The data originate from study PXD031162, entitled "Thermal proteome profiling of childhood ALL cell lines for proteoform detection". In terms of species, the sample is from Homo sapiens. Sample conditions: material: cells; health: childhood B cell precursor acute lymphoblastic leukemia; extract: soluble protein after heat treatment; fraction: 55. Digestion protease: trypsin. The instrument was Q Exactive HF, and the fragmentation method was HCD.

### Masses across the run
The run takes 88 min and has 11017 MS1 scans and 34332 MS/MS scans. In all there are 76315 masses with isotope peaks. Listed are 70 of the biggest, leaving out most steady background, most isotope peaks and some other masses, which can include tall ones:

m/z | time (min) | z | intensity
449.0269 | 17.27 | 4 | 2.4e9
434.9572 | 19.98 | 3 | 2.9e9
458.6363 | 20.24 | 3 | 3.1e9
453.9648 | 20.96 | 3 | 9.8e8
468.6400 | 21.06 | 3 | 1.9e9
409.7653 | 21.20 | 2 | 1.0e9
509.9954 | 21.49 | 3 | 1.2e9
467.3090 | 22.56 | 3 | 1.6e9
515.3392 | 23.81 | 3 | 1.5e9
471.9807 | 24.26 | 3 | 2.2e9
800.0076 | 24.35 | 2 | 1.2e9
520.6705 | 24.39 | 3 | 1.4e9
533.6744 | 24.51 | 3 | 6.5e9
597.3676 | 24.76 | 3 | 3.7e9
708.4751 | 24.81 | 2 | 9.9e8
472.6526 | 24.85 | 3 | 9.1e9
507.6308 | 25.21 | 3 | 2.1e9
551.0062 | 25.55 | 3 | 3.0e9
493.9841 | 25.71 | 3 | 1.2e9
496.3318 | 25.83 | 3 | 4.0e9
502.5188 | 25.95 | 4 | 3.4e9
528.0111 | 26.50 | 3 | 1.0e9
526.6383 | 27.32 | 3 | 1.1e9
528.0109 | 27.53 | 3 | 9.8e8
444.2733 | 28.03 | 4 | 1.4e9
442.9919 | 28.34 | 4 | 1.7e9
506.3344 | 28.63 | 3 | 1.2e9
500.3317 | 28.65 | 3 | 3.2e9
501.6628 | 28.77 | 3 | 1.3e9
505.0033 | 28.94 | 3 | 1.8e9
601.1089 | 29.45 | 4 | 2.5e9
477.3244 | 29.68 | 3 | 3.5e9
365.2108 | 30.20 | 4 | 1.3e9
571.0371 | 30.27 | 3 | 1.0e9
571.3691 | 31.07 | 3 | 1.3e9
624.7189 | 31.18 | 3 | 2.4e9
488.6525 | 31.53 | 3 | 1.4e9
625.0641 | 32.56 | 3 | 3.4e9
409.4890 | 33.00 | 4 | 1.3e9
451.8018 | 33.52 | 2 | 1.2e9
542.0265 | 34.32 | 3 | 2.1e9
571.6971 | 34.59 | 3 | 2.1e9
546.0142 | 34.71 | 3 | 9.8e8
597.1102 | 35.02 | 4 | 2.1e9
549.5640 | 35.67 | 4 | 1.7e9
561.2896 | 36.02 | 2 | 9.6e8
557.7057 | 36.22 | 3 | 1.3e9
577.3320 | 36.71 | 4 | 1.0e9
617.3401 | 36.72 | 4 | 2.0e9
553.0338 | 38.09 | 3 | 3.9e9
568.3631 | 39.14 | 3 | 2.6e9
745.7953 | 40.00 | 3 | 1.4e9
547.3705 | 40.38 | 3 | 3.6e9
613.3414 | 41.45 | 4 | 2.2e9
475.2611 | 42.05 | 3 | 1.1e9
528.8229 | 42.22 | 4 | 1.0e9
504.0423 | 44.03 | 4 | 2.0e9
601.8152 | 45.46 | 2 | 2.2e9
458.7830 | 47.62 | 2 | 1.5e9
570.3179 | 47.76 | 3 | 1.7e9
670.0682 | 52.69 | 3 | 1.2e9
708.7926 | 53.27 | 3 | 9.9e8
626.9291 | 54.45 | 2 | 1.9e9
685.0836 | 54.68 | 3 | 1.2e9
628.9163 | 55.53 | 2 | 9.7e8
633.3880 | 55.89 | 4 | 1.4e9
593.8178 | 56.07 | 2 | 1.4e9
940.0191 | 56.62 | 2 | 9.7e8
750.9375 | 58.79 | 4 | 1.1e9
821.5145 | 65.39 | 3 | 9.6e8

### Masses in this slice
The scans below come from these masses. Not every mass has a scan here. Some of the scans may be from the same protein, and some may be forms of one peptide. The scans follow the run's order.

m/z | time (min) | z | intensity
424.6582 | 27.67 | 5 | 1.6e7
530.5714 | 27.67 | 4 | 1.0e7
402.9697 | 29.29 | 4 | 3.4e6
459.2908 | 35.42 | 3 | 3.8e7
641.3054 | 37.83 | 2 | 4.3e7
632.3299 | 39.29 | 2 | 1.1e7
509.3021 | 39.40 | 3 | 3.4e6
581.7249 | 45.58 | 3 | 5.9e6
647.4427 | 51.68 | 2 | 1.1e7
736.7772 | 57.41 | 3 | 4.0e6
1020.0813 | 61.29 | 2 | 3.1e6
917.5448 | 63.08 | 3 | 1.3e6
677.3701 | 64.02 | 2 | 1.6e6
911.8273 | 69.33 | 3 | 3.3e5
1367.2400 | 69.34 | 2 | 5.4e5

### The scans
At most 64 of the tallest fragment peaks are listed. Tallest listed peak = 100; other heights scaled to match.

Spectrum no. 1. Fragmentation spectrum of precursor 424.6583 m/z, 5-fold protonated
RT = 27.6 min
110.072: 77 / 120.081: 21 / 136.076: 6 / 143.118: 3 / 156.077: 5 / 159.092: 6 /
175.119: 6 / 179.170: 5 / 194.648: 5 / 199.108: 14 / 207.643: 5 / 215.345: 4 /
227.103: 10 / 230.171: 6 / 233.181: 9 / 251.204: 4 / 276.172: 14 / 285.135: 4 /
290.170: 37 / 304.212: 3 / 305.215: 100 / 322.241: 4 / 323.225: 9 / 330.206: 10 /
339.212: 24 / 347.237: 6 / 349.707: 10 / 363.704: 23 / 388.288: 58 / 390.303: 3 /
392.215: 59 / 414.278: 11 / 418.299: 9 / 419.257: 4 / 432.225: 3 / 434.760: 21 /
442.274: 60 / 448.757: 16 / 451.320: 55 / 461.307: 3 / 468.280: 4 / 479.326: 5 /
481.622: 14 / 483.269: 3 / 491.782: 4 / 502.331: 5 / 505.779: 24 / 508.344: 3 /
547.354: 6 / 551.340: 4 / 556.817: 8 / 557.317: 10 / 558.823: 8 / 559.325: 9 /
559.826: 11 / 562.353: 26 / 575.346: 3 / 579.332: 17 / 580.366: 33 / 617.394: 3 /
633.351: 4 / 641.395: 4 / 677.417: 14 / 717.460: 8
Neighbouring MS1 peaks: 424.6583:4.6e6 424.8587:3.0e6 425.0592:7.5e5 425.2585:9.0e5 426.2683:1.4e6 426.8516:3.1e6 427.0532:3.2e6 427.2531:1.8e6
Interpretation: [TMTpro]-HHFGINK[TMTpro]PEK[TMTpro], 0.99
From: Phosphatidylinositide phosphatase SAC2 (INPP5F, Q9Y2H2)
Annotated peaks: immonium H (110.07); immonium F (120.08); internal-PE-CO (199.11); internal-PE (227.10); internal-HF (285.14); b2++ (290.17); tag ion (305.22); y3-H2O++ (330.21); y3++ (339.21); b3++ (363.70); b4++ (392.22); a1+ (414.28); internal-FGIN (432.23); b1+ (442.27); b5++ (448.76); y1+ (451.32); b7+++ (481.62); b6++ (505.78); internal-NK[TMTpro] (547.35); a2+ (551.34); y2-H2O+ (562.35); b2+ (579.33); y2+ (580.37); y3+ (677.42); internal-GINK[TMTpro] (717.46)

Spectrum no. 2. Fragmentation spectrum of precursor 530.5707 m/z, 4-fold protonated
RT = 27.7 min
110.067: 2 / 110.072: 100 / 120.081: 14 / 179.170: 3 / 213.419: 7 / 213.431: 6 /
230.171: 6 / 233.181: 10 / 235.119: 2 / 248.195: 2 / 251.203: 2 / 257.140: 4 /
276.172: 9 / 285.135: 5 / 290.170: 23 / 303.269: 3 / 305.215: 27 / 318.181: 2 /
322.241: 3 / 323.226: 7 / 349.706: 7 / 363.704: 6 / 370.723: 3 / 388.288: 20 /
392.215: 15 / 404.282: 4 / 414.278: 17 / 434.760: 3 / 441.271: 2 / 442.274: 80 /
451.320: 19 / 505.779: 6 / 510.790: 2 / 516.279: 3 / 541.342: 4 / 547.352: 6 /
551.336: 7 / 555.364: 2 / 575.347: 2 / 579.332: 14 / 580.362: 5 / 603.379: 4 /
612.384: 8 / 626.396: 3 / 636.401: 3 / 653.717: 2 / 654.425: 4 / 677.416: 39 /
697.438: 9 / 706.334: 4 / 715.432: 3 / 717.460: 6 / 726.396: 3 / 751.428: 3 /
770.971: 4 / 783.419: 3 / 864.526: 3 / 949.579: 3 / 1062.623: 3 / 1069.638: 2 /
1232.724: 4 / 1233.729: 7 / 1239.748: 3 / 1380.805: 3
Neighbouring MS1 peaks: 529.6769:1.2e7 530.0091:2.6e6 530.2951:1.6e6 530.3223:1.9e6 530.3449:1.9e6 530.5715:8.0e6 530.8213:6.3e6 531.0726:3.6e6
The same neutral mass as scan 1, at another charge and at about the same time. The peaks in common include that scan's b2+, b2++, b3++, b4++, b6++, y1+, y2+ and y3+.
Interpretation: [TMTpro]-HHFGINK[TMTpro]PEK[TMTpro], 0.99
From: Phosphatidylinositide phosphatase SAC2 (INPP5F, Q9Y2H2)
Annotated peaks: immonium H (110.07); immonium F (120.08); internal-HF-CO (257.14); internal-HF (285.14); b2++ (290.17); tag ion (305.22); internal-FGI (318.18); b3++ (363.70); b4++ (392.22); a1+ (414.28); b1+ (442.27); y1+ (451.32); b6++ (505.78); internal-NK[TMTpro] (547.35); a2+ (551.34); y4++ (555.36); b2+ (579.33); y2+ (580.36); y5-H2O++ (603.38); y5++ (612.38); y3+ (677.42); y7++ (697.44); internal-GINK[TMTpro] (717.46); b3+ (726.40); y8++ (770.97); b4+ (783.42)

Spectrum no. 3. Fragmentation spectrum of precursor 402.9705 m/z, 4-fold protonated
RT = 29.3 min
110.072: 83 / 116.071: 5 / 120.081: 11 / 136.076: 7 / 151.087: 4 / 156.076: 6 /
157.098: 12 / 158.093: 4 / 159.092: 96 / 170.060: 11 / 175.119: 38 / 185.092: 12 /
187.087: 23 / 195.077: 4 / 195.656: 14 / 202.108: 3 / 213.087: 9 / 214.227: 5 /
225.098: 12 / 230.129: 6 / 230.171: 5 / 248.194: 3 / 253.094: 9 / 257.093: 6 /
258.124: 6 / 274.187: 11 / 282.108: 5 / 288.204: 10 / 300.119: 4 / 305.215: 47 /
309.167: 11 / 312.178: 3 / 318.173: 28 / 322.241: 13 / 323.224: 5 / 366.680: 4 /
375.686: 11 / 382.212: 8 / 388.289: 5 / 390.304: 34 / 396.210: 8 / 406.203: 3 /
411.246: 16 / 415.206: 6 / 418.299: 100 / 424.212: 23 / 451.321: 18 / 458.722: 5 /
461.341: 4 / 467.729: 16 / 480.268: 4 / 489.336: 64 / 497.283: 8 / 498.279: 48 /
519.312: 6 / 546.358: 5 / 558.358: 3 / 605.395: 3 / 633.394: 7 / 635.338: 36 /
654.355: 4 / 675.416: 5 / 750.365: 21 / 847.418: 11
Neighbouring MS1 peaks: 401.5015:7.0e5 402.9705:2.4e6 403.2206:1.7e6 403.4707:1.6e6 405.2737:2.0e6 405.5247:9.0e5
Interpretation: [TMTpro]-IAWSPDHSHVR, 0.99
From: Twinfilin-1 (TWF1, Q12792)
Annotated peaks: immonium H (110.07); internal-SP-CO (157.10); y1-NH3+ (158.09); immonium W (159.09); y1+ (175.12); internal-SP (185.09); internal-PD (213.09); internal-HS (225.10); internal-AW-CO (230.13); internal-DH (253.09); internal-AW (258.12); y2+ (274.19); internal-SPD-H2O (282.11); internal-SPD (300.12); tag ion (305.22); y5-H2O++ (309.17); y5++ (318.17); y6-H2O++ (366.68); y6++ (375.69); a1+ (390.30); y3+ (411.25); y7-H2O++ (415.21); b1+ (418.30); y7++ (424.21); y8-H2O++ (458.72); a2+ (461.34); y8++ (467.73); y4-H2O+ (480.27); b2+ (489.34); y4+ (498.28); y5+ (635.34); b3+ (675.42); y6+ (750.37); y7+ (847.42)

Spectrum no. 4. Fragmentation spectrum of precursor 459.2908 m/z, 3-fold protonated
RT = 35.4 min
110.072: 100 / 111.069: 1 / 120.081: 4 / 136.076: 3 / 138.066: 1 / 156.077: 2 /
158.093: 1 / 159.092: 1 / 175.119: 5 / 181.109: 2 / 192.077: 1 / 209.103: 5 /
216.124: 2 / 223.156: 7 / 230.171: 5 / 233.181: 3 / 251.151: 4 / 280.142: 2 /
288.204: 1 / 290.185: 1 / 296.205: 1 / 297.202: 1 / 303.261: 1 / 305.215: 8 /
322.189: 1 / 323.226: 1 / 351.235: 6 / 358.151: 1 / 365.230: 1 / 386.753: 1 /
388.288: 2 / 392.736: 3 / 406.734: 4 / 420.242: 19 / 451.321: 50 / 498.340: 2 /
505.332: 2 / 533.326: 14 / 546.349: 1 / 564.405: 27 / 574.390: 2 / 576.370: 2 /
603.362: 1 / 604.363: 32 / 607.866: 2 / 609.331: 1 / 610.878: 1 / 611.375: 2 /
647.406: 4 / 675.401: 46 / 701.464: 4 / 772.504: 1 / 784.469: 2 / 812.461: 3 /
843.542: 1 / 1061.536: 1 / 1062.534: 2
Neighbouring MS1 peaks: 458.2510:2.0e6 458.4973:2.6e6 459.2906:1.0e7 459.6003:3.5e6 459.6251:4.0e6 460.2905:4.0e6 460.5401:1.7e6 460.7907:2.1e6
Interpretation: [TMTpro]-DIAAHIK[TMTpro], 0.99
From: Dynein light chain 1, cytoplasmic (DYNLL1, P63167)
Annotated peaks: immonium H (110.07); internal-AH-CO (181.11); internal-AH (209.10); internal-HI-CO (223.16); internal-HI (251.15); internal-AAH (280.14); tag ion (305.22); internal-AHI (322.19); y3++ (351.24); y4++ (386.75); b5++ (406.73); b1+ (420.24); y1+ (451.32); a2+ (505.33); b2+ (533.33); y2+ (564.41); a3+ (576.37); b3+ (604.36); a4+ (647.41); b4+ (675.40); y3+ (701.46); y4+ (772.50); a5+ (784.47); b5+ (812.46); y5+ (843.54)

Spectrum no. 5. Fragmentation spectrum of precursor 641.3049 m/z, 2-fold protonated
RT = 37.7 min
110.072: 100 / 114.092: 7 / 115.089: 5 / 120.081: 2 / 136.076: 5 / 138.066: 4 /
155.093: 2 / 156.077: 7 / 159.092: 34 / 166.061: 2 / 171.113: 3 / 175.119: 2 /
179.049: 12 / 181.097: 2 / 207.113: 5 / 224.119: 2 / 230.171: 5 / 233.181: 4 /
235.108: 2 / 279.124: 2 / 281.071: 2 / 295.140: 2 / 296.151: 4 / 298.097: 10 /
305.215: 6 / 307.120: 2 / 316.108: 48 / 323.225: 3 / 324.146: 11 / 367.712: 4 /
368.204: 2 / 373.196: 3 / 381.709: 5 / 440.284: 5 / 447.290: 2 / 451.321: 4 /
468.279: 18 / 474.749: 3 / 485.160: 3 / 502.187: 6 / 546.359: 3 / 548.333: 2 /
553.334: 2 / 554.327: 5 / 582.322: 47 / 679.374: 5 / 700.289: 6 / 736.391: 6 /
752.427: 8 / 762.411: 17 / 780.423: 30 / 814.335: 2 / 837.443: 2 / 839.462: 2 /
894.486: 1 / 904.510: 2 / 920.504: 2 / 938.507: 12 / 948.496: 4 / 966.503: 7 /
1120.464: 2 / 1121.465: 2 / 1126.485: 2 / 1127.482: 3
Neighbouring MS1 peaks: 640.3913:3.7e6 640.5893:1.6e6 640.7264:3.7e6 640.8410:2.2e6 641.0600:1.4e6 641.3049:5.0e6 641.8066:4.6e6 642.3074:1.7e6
Interpretation: [TMTpro]-YNPTWHC[Carbamidomethyl], 0.99
From: Dynein light chain 1, cytoplasmic (DYNLL1, P63167) (or a close relative)
Annotated peaks: immonium H (110.07); immonium Y (136.08); immonium W (159.09); y1+ (179.05); internal-WH-CO (296.15); y2-H2O+ (298.10); tag ion (305.22); y2+ (316.11); internal-WH (324.15); a1+ (440.28); b1+ (468.28); y3+ (502.19); a2+ (554.33); b2+ (582.32); b3+ (679.37); y5+ (700.29); a4+ (752.43); b4-H2O+ (762.41); b4+ (780.42); y6+ (814.34); a5+ (938.51); b5-H2O+ (948.50); b5+ (966.50)

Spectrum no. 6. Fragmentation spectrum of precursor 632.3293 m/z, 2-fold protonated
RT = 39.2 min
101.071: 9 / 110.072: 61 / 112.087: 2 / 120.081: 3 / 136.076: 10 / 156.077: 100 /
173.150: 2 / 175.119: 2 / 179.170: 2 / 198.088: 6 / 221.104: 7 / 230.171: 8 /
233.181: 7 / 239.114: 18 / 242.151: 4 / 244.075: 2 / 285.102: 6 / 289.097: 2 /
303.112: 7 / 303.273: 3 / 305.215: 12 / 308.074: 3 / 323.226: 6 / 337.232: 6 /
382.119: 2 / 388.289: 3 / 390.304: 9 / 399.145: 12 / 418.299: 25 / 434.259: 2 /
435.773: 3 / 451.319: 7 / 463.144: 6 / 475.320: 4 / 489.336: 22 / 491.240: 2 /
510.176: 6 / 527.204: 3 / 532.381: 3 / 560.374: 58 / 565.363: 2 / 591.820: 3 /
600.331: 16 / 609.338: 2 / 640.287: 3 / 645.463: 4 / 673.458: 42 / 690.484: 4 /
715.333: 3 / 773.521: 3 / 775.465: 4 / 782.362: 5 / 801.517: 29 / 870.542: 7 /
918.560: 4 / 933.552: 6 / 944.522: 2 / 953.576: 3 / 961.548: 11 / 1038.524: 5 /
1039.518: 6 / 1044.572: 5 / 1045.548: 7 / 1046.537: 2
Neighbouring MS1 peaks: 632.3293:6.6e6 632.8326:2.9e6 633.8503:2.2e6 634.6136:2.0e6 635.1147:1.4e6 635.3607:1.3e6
Interpretation: [TMTpro]-IAALQC[Carbamidomethyl]M[Oxidation]H, 0.99
From: MMS19 nucleotide excision repair protein homolog (MMS19, Q96T76)
Annotated peaks: immonium Q (101.07); immonium H (110.07); y1+ (156.08); y2-CH4SO+ (239.11); internal-LQ (242.15); y2-H2O+ (285.10); internal-QC[Carbamidomethyl] (289.10); y2+ (303.11); tag ion (305.22); internal-C[Carbamidomethyl]M[Oxidation] (308.07); a1+ (390.30); y3-CH4SO+ (399.15); b1+ (418.30); y3+ (463.14); b2+ (489.34); y4-CH4SO+ (527.20); a3+ (532.38); b3+ (560.37); precursor-CH4SO++ (600.33); y5-CH4SO+ (640.29); a4+ (645.46); b4+ (673.46); a5+ (773.52); y7-CH4SO+ (782.36); b5+ (801.52); a6+ (933.55); b6-NH3+ (944.52); b6+ (961.55)

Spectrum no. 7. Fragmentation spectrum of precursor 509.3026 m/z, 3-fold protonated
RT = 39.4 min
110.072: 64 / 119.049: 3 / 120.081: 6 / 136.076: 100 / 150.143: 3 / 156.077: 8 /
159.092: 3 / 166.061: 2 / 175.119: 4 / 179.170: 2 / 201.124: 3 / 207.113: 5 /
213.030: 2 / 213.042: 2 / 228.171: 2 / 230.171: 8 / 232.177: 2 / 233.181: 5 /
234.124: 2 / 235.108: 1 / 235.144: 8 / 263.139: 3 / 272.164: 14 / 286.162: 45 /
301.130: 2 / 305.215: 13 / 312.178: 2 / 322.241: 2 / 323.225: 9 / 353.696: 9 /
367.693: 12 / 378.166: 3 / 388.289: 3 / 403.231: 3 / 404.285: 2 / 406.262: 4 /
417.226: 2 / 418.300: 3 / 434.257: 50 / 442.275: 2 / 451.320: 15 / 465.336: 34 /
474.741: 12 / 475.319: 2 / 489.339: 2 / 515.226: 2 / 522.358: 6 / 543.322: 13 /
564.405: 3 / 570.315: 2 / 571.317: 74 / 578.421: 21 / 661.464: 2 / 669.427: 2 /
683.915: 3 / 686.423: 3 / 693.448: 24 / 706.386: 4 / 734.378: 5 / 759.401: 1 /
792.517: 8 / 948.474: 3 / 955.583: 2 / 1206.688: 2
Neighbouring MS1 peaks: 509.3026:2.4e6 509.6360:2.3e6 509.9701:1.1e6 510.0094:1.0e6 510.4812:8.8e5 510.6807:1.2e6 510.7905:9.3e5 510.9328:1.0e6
Interpretation: no peptide assigned

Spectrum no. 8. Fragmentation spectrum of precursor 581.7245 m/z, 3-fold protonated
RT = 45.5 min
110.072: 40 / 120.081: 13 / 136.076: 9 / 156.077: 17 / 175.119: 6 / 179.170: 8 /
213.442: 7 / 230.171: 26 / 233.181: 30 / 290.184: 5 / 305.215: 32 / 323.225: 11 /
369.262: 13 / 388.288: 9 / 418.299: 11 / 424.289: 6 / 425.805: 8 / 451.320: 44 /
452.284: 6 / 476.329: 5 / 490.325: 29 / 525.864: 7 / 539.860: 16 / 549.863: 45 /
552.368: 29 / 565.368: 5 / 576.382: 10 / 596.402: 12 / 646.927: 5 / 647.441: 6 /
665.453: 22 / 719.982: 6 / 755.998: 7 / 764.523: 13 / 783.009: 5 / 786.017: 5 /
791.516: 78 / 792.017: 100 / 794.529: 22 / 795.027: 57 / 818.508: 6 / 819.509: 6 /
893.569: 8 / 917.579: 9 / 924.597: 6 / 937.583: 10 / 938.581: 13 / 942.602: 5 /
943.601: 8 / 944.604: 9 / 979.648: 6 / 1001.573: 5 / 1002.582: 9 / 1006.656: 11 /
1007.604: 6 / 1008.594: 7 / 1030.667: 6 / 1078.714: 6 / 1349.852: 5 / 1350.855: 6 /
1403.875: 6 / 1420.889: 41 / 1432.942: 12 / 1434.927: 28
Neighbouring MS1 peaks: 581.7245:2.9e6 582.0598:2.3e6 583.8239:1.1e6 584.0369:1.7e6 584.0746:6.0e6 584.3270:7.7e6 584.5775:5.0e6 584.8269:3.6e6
Interpretation: [TMTpro]-K[TMTpro]LEVLTK[TMTpro], 0.99
From: Progesterone-induced-blocking factor 1 (PIBF1, Q8WXW3)
Annotated peaks: tag ion (305.22); b1++ (369.26); b2++ (425.81); y1+ (451.32); b3++ (490.33); b4++ (539.86); y2+ (552.37); b5++ (596.40); b6++ (646.93); y3-H2O+ (647.44); y3+ (665.45); y4+ (764.52); y5+ (893.57); b3+ (979.65); y6+ (1006.66); b4+ (1078.71)

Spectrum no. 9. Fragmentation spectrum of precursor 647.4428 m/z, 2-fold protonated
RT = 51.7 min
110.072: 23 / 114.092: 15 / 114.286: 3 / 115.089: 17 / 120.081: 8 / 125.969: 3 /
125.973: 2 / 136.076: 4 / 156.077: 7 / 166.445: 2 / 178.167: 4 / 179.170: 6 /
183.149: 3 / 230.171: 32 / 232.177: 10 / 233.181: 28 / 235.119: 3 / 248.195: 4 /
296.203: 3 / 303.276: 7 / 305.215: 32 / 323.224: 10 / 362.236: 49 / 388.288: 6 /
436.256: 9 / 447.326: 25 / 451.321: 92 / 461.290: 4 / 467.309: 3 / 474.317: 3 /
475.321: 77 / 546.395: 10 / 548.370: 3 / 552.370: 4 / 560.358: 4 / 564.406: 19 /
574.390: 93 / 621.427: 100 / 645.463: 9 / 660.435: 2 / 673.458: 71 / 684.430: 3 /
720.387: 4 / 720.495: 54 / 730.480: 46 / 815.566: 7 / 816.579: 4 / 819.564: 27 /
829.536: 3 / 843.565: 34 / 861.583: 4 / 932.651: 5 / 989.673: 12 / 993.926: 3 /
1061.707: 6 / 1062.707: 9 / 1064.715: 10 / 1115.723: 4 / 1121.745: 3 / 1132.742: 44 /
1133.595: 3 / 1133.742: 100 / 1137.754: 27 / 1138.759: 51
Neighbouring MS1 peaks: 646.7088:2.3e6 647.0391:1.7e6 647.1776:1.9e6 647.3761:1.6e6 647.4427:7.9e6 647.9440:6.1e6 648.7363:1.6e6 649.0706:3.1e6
Interpretation: [TMTpro]-GIVVGIK[TMTpro], 0.99
From: Fructose-bisphosphate aldolase C (ALDOC, P09972) (or a close relative)
Annotated peaks: tag ion (305.22); b1+ (362.24); a2+ (447.33); y1+ (451.32); b2+ (475.32); a3+ (546.40); y2+ (564.41); b3+ (574.39); y3+ (621.43); a4+ (645.46); b4+ (673.46); y4+ (720.50); b5+ (730.48); a6+ (815.57); y5+ (819.56); b6+ (843.57); y6+ (932.65)

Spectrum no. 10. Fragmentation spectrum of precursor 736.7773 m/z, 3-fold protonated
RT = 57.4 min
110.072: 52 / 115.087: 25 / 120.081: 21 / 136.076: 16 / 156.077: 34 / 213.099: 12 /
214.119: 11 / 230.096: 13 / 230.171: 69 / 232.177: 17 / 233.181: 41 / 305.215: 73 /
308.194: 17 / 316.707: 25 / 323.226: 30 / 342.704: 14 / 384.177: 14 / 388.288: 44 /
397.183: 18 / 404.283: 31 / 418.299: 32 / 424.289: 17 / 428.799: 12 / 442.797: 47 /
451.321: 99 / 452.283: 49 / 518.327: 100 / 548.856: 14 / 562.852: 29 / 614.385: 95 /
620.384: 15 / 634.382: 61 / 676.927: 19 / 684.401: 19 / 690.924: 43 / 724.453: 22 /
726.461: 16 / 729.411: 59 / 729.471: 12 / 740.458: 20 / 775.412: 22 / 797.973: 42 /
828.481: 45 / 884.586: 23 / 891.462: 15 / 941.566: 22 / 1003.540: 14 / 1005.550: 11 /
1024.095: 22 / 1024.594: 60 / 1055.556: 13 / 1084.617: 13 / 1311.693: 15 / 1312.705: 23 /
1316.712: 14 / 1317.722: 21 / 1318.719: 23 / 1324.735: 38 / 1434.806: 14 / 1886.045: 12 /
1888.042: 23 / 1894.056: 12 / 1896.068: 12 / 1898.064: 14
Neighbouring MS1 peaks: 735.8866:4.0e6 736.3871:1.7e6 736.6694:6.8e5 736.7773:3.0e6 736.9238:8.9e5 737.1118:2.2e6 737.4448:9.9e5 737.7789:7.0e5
Interpretation: [TMTpro]-FK[TMTpro]PE[Methyl]E[Methyl]LVDYK[TMTpro], 0.90
From: Isoform 3 of Nucleoside diphosphate kinase B (NME2, P22392-2) (or a close relative)
Annotated peaks: immonium F (120.08); immonium Y (136.08); tag ion (305.22); internal-PE[Methyl]E[Methyl] (384.18); a1+ (424.29); b2++ (442.80); y1+ (451.32); b1+ (452.28); b4++ (562.85); y2+ (614.39); b5++ (634.38); b6++ (690.92); y3+ (729.41); b7++ (740.46); b8++ (797.97); y4+ (828.48); b2+ (884.59); y5+ (941.57); y6+ (1084.62); y8+ (1324.74)

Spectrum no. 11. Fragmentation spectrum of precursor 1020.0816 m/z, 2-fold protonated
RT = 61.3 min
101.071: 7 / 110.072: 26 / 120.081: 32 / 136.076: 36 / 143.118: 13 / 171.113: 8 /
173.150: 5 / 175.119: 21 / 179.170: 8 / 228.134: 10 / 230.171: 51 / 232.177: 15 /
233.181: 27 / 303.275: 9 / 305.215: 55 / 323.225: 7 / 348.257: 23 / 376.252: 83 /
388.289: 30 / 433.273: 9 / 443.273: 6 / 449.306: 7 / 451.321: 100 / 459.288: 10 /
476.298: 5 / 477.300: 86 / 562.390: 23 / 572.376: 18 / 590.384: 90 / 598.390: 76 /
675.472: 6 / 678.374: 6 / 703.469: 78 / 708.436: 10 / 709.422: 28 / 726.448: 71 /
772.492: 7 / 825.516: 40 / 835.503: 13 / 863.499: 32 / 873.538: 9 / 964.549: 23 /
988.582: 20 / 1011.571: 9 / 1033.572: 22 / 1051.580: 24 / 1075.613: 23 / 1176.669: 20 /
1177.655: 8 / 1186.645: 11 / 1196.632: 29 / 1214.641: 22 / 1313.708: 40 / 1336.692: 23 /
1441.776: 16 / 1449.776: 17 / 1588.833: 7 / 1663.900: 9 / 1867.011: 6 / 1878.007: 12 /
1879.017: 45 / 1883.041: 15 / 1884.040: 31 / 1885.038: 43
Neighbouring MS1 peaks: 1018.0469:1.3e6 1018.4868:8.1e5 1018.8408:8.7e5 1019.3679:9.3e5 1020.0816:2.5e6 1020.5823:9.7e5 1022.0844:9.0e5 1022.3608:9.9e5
Interpretation: [TMTpro]-ATILC[Carbamidomethyl]TSYVQFK[TMTpro], 0.99
From: Replication protein A 14 kDa subunit (RPA3, P35244)
Annotated peaks: immonium Q (101.07); immonium F (120.08); immonium Y (136.08); internal-VQ (228.13); tag ion (305.22); a1+ (348.26); b1+ (376.25); a2+ (449.31); y1+ (451.32); b2-H2O+ (459.29); b2+ (477.30); a3+ (562.39); b3-H2O+ (572.38); b3+ (590.38); y2+ (598.39); a4+ (675.47); b4+ (703.47); y3-H2O+ (708.44); y3-NH3+ (709.42); y3+ (726.45); y4+ (825.52); a5+ (835.50); b5+ (863.50); b6+ (964.55); y5+ (988.58); precursor-NH3++ (1011.57); b7-H2O+ (1033.57); b7+ (1051.58); y6+ (1075.61); y7+ (1176.67); a8+ (1186.65); b8-H2O+ (1196.63); b8+ (1214.64); b9+ (1313.71); y8+ (1336.69); b10+ (1441.78); y9+ (1449.78); b11+ (1588.83); y11+ (1663.90)

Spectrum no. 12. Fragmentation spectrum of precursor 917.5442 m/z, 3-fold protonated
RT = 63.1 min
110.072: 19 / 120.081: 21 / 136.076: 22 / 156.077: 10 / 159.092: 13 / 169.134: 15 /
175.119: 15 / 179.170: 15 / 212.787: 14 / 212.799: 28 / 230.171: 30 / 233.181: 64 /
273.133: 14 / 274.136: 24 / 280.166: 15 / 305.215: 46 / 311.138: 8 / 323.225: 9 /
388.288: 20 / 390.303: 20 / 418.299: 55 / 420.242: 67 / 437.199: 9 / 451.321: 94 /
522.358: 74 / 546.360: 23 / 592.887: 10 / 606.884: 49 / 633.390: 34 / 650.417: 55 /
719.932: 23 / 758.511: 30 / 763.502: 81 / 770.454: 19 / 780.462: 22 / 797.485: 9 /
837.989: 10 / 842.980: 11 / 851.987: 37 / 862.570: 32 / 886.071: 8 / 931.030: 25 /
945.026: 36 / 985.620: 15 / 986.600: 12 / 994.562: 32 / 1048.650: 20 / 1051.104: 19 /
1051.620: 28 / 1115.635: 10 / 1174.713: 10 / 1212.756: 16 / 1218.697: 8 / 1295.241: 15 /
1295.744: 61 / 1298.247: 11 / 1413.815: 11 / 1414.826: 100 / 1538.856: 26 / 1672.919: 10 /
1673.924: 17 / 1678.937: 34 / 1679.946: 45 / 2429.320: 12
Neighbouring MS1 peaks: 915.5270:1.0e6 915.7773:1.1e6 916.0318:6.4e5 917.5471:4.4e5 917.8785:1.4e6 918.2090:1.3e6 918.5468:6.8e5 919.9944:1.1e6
Interpretation: [TMTpro]-IQSFK[TMTpro]PETYWVLQAK[TMTpro], 0.99
From: DNA topoisomerase 3-beta-1 (TOP3B, O95985)
Annotated peaks: immonium F (120.08); immonium Y (136.08); immonium W (159.09); tag ion (305.22); a1+ (390.30); b1+ (418.30); y1+ (451.32); y2+ (522.36); b2+ (546.36); b5++ (606.88); b3+ (633.39); y3+ (650.42); b7++ (719.93); y4+ (763.50); b8++ (770.45); b4+ (780.46); b9-H2O++ (842.98); b9++ (851.99); y5+ (862.57); b10++ (945.03); b11++ (994.56); y6+ (1048.65); b12++ (1051.10); b5+ (1212.76); y8-NH3+ (1295.74); y10+ (1538.86)

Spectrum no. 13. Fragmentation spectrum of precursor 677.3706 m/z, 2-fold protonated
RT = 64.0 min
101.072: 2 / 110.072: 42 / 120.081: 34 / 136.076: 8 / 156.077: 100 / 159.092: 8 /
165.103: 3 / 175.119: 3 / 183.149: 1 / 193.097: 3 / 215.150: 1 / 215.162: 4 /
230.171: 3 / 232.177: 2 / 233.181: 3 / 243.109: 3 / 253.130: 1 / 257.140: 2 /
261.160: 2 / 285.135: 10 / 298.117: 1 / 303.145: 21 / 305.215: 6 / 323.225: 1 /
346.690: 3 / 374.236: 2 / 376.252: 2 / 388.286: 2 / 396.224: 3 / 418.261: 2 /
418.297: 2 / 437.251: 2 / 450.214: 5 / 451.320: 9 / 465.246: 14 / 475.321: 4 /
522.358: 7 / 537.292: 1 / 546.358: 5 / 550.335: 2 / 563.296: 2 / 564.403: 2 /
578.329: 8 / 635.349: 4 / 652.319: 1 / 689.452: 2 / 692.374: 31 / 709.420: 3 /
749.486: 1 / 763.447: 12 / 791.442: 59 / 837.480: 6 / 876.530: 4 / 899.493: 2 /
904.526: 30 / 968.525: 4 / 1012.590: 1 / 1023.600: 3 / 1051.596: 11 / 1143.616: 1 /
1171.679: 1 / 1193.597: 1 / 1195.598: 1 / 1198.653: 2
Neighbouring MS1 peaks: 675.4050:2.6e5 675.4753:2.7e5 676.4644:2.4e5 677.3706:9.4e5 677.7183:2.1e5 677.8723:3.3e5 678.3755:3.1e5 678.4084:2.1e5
Interpretation: [TMTpro]-C[Carbamidomethyl]IGGVIFFH, 0.99
From: Fructose-bisphosphate aldolase C (ALDOC, P09972)
Annotated peaks: immonium H (110.07); immonium F (120.08); y1+ (156.08); internal-IF (261.16); y2-H2O+ (285.14); y2+ (303.15); tag ion (305.22); a1+ (437.25); y3+ (450.21); b1+ (465.25); a2+ (550.34); y4+ (563.30); b2+ (578.33); b3+ (635.35); b4+ (692.37); a5+ (763.45); b5+ (791.44); a6+ (876.53); b6+ (904.53); a7+ (1023.60); b7+ (1051.60); b8+ (1198.65)

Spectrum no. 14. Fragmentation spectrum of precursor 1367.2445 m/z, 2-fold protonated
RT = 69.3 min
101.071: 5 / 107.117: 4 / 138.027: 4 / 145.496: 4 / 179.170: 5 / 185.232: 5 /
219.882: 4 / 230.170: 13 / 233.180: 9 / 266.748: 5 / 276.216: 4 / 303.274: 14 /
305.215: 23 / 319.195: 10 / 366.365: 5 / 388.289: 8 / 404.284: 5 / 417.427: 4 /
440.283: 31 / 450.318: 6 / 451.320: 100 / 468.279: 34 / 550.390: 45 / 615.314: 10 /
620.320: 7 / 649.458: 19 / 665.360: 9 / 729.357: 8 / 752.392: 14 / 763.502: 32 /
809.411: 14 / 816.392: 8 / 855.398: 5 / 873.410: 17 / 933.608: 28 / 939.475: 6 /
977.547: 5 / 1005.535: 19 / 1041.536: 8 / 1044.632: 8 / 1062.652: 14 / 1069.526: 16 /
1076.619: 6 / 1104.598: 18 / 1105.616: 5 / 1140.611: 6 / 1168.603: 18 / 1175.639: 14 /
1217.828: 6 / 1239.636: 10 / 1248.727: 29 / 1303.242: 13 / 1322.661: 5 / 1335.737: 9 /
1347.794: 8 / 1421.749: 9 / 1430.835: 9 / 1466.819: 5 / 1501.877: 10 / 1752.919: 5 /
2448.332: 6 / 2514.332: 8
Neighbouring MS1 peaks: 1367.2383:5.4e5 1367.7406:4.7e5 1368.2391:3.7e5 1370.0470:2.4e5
Interpretation: [TMTpro]-YM[Oxidation]NSGPVVAM[Oxidation]VWEGLNVVK[TMTpro], 0.90
From: Isoform 3 of Nucleoside diphosphate kinase B (NME2, P22392-2) (or a close relative)
Annotated peaks: tag ion (305.22); a1+ (440.28); y1+ (451.32); b1+ (468.28); y2+ (550.39); b2+ (615.31); y3+ (649.46); b3-CH4SO+ (665.36); b3+ (729.36); b4-CH4SO+ (752.39); y4+ (763.50); b5-CH4SO+ (809.41); b4+ (816.39); b5-H2O+ (855.40); b5+ (873.41); y6+ (933.61); b7-CH4SO+ (1005.54); a7+ (1041.54); y7-H2O+ (1044.63); y7+ (1062.65); b7+ (1069.53); b8-CH4SO+ (1104.60); a8+ (1140.61); b8+ (1168.60); b9-CH4SO+ (1175.64); b9+ (1239.64); y8+ (1248.73); y9+ (1347.79); b11-CH4SO+ (1421.75); y10-CH4SO+ (1430.84); y11-CH4SO+ (1501.88)

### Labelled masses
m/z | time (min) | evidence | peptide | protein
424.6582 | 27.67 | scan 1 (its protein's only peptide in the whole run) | [TMTpro]-HHFGINK[TMTpro]PEK[TMTpro] | INPP5F (rests on one peptide)
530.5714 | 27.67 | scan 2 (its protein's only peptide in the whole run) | [TMTpro]-HHFGINK[TMTpro]PEK[TMTpro] | INPP5F (rests on one peptide)
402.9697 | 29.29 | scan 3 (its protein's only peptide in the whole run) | [TMTpro]-IAWSPDHSHVR | TWF1 (rests on one peptide)
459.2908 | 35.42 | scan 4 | [TMTpro]-DIAAHIK[TMTpro] | DYNLL1
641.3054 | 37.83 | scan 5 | [TMTpro]-YNPTWHC[Carbamidomethyl] | DYNLL1 (or a close relative)
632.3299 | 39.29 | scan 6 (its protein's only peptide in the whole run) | [TMTpro]-IAALQC[Carbamidomethyl]M[Oxidation]H | MMS19 (rests on one peptide)
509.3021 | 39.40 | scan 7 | unlabelled | -
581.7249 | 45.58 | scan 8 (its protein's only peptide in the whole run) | [TMTpro]-K[TMTpro]LEVLTK[TMTpro] | PIBF1 (rests on one peptide)
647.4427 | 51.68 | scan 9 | [TMTpro]-GIVVGIK[TMTpro] | ALDOC (or a close relative)
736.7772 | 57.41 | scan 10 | [TMTpro]-FK[TMTpro]PE[Methyl]E[Methyl]LVDYK[TMTpro] | NME2 (or a close relative)
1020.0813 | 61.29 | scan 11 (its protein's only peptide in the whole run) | [TMTpro]-ATILC[Carbamidomethyl]TSYVQFK[TMTpro] | RPA3 (rests on one peptide)
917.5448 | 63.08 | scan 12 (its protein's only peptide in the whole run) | [TMTpro]-IQSFK[TMTpro]PETYWVLQAK[TMTpro] | TOP3B (rests on one peptide)
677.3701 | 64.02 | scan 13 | [TMTpro]-C[Carbamidomethyl]IGGVIFFH | ALDOC
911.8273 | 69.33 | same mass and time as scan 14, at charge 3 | [TMTpro]-YM[Oxidation]NSGPVVAM[Oxidation]VWEGLNVVK[TMTpro] | NME2 (or a close relative)
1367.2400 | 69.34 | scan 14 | [TMTpro]-YM[Oxidation]NSGPVVAM[Oxidation]VWEGLNVVK[TMTpro] | NME2 (or a close relative)

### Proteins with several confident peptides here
- Scans 4 and 5: 2 peptides of Dynein light chain 1, cytoplasmic (DYNLL1, P63167). These scans cover residues 37-43 and 50-56 of its 89 residues. 1 of the peptides could also come from a close relative.
- Scans 9 and 13: 2 peptides of Fructose-bisphosphate aldolase C (ALDOC, P09972). These scans cover residues 73-81 and 102-108 of its 364 residues. 1 of the peptides could also come from a close relative.
- Scans 10 and 14: 2 peptides of Isoform 3 of Nucleoside diphosphate kinase B (NME2, P22392-2). These scans cover residues 182-200 and 249-258 of its 267 residues. Each could also come from a close relative.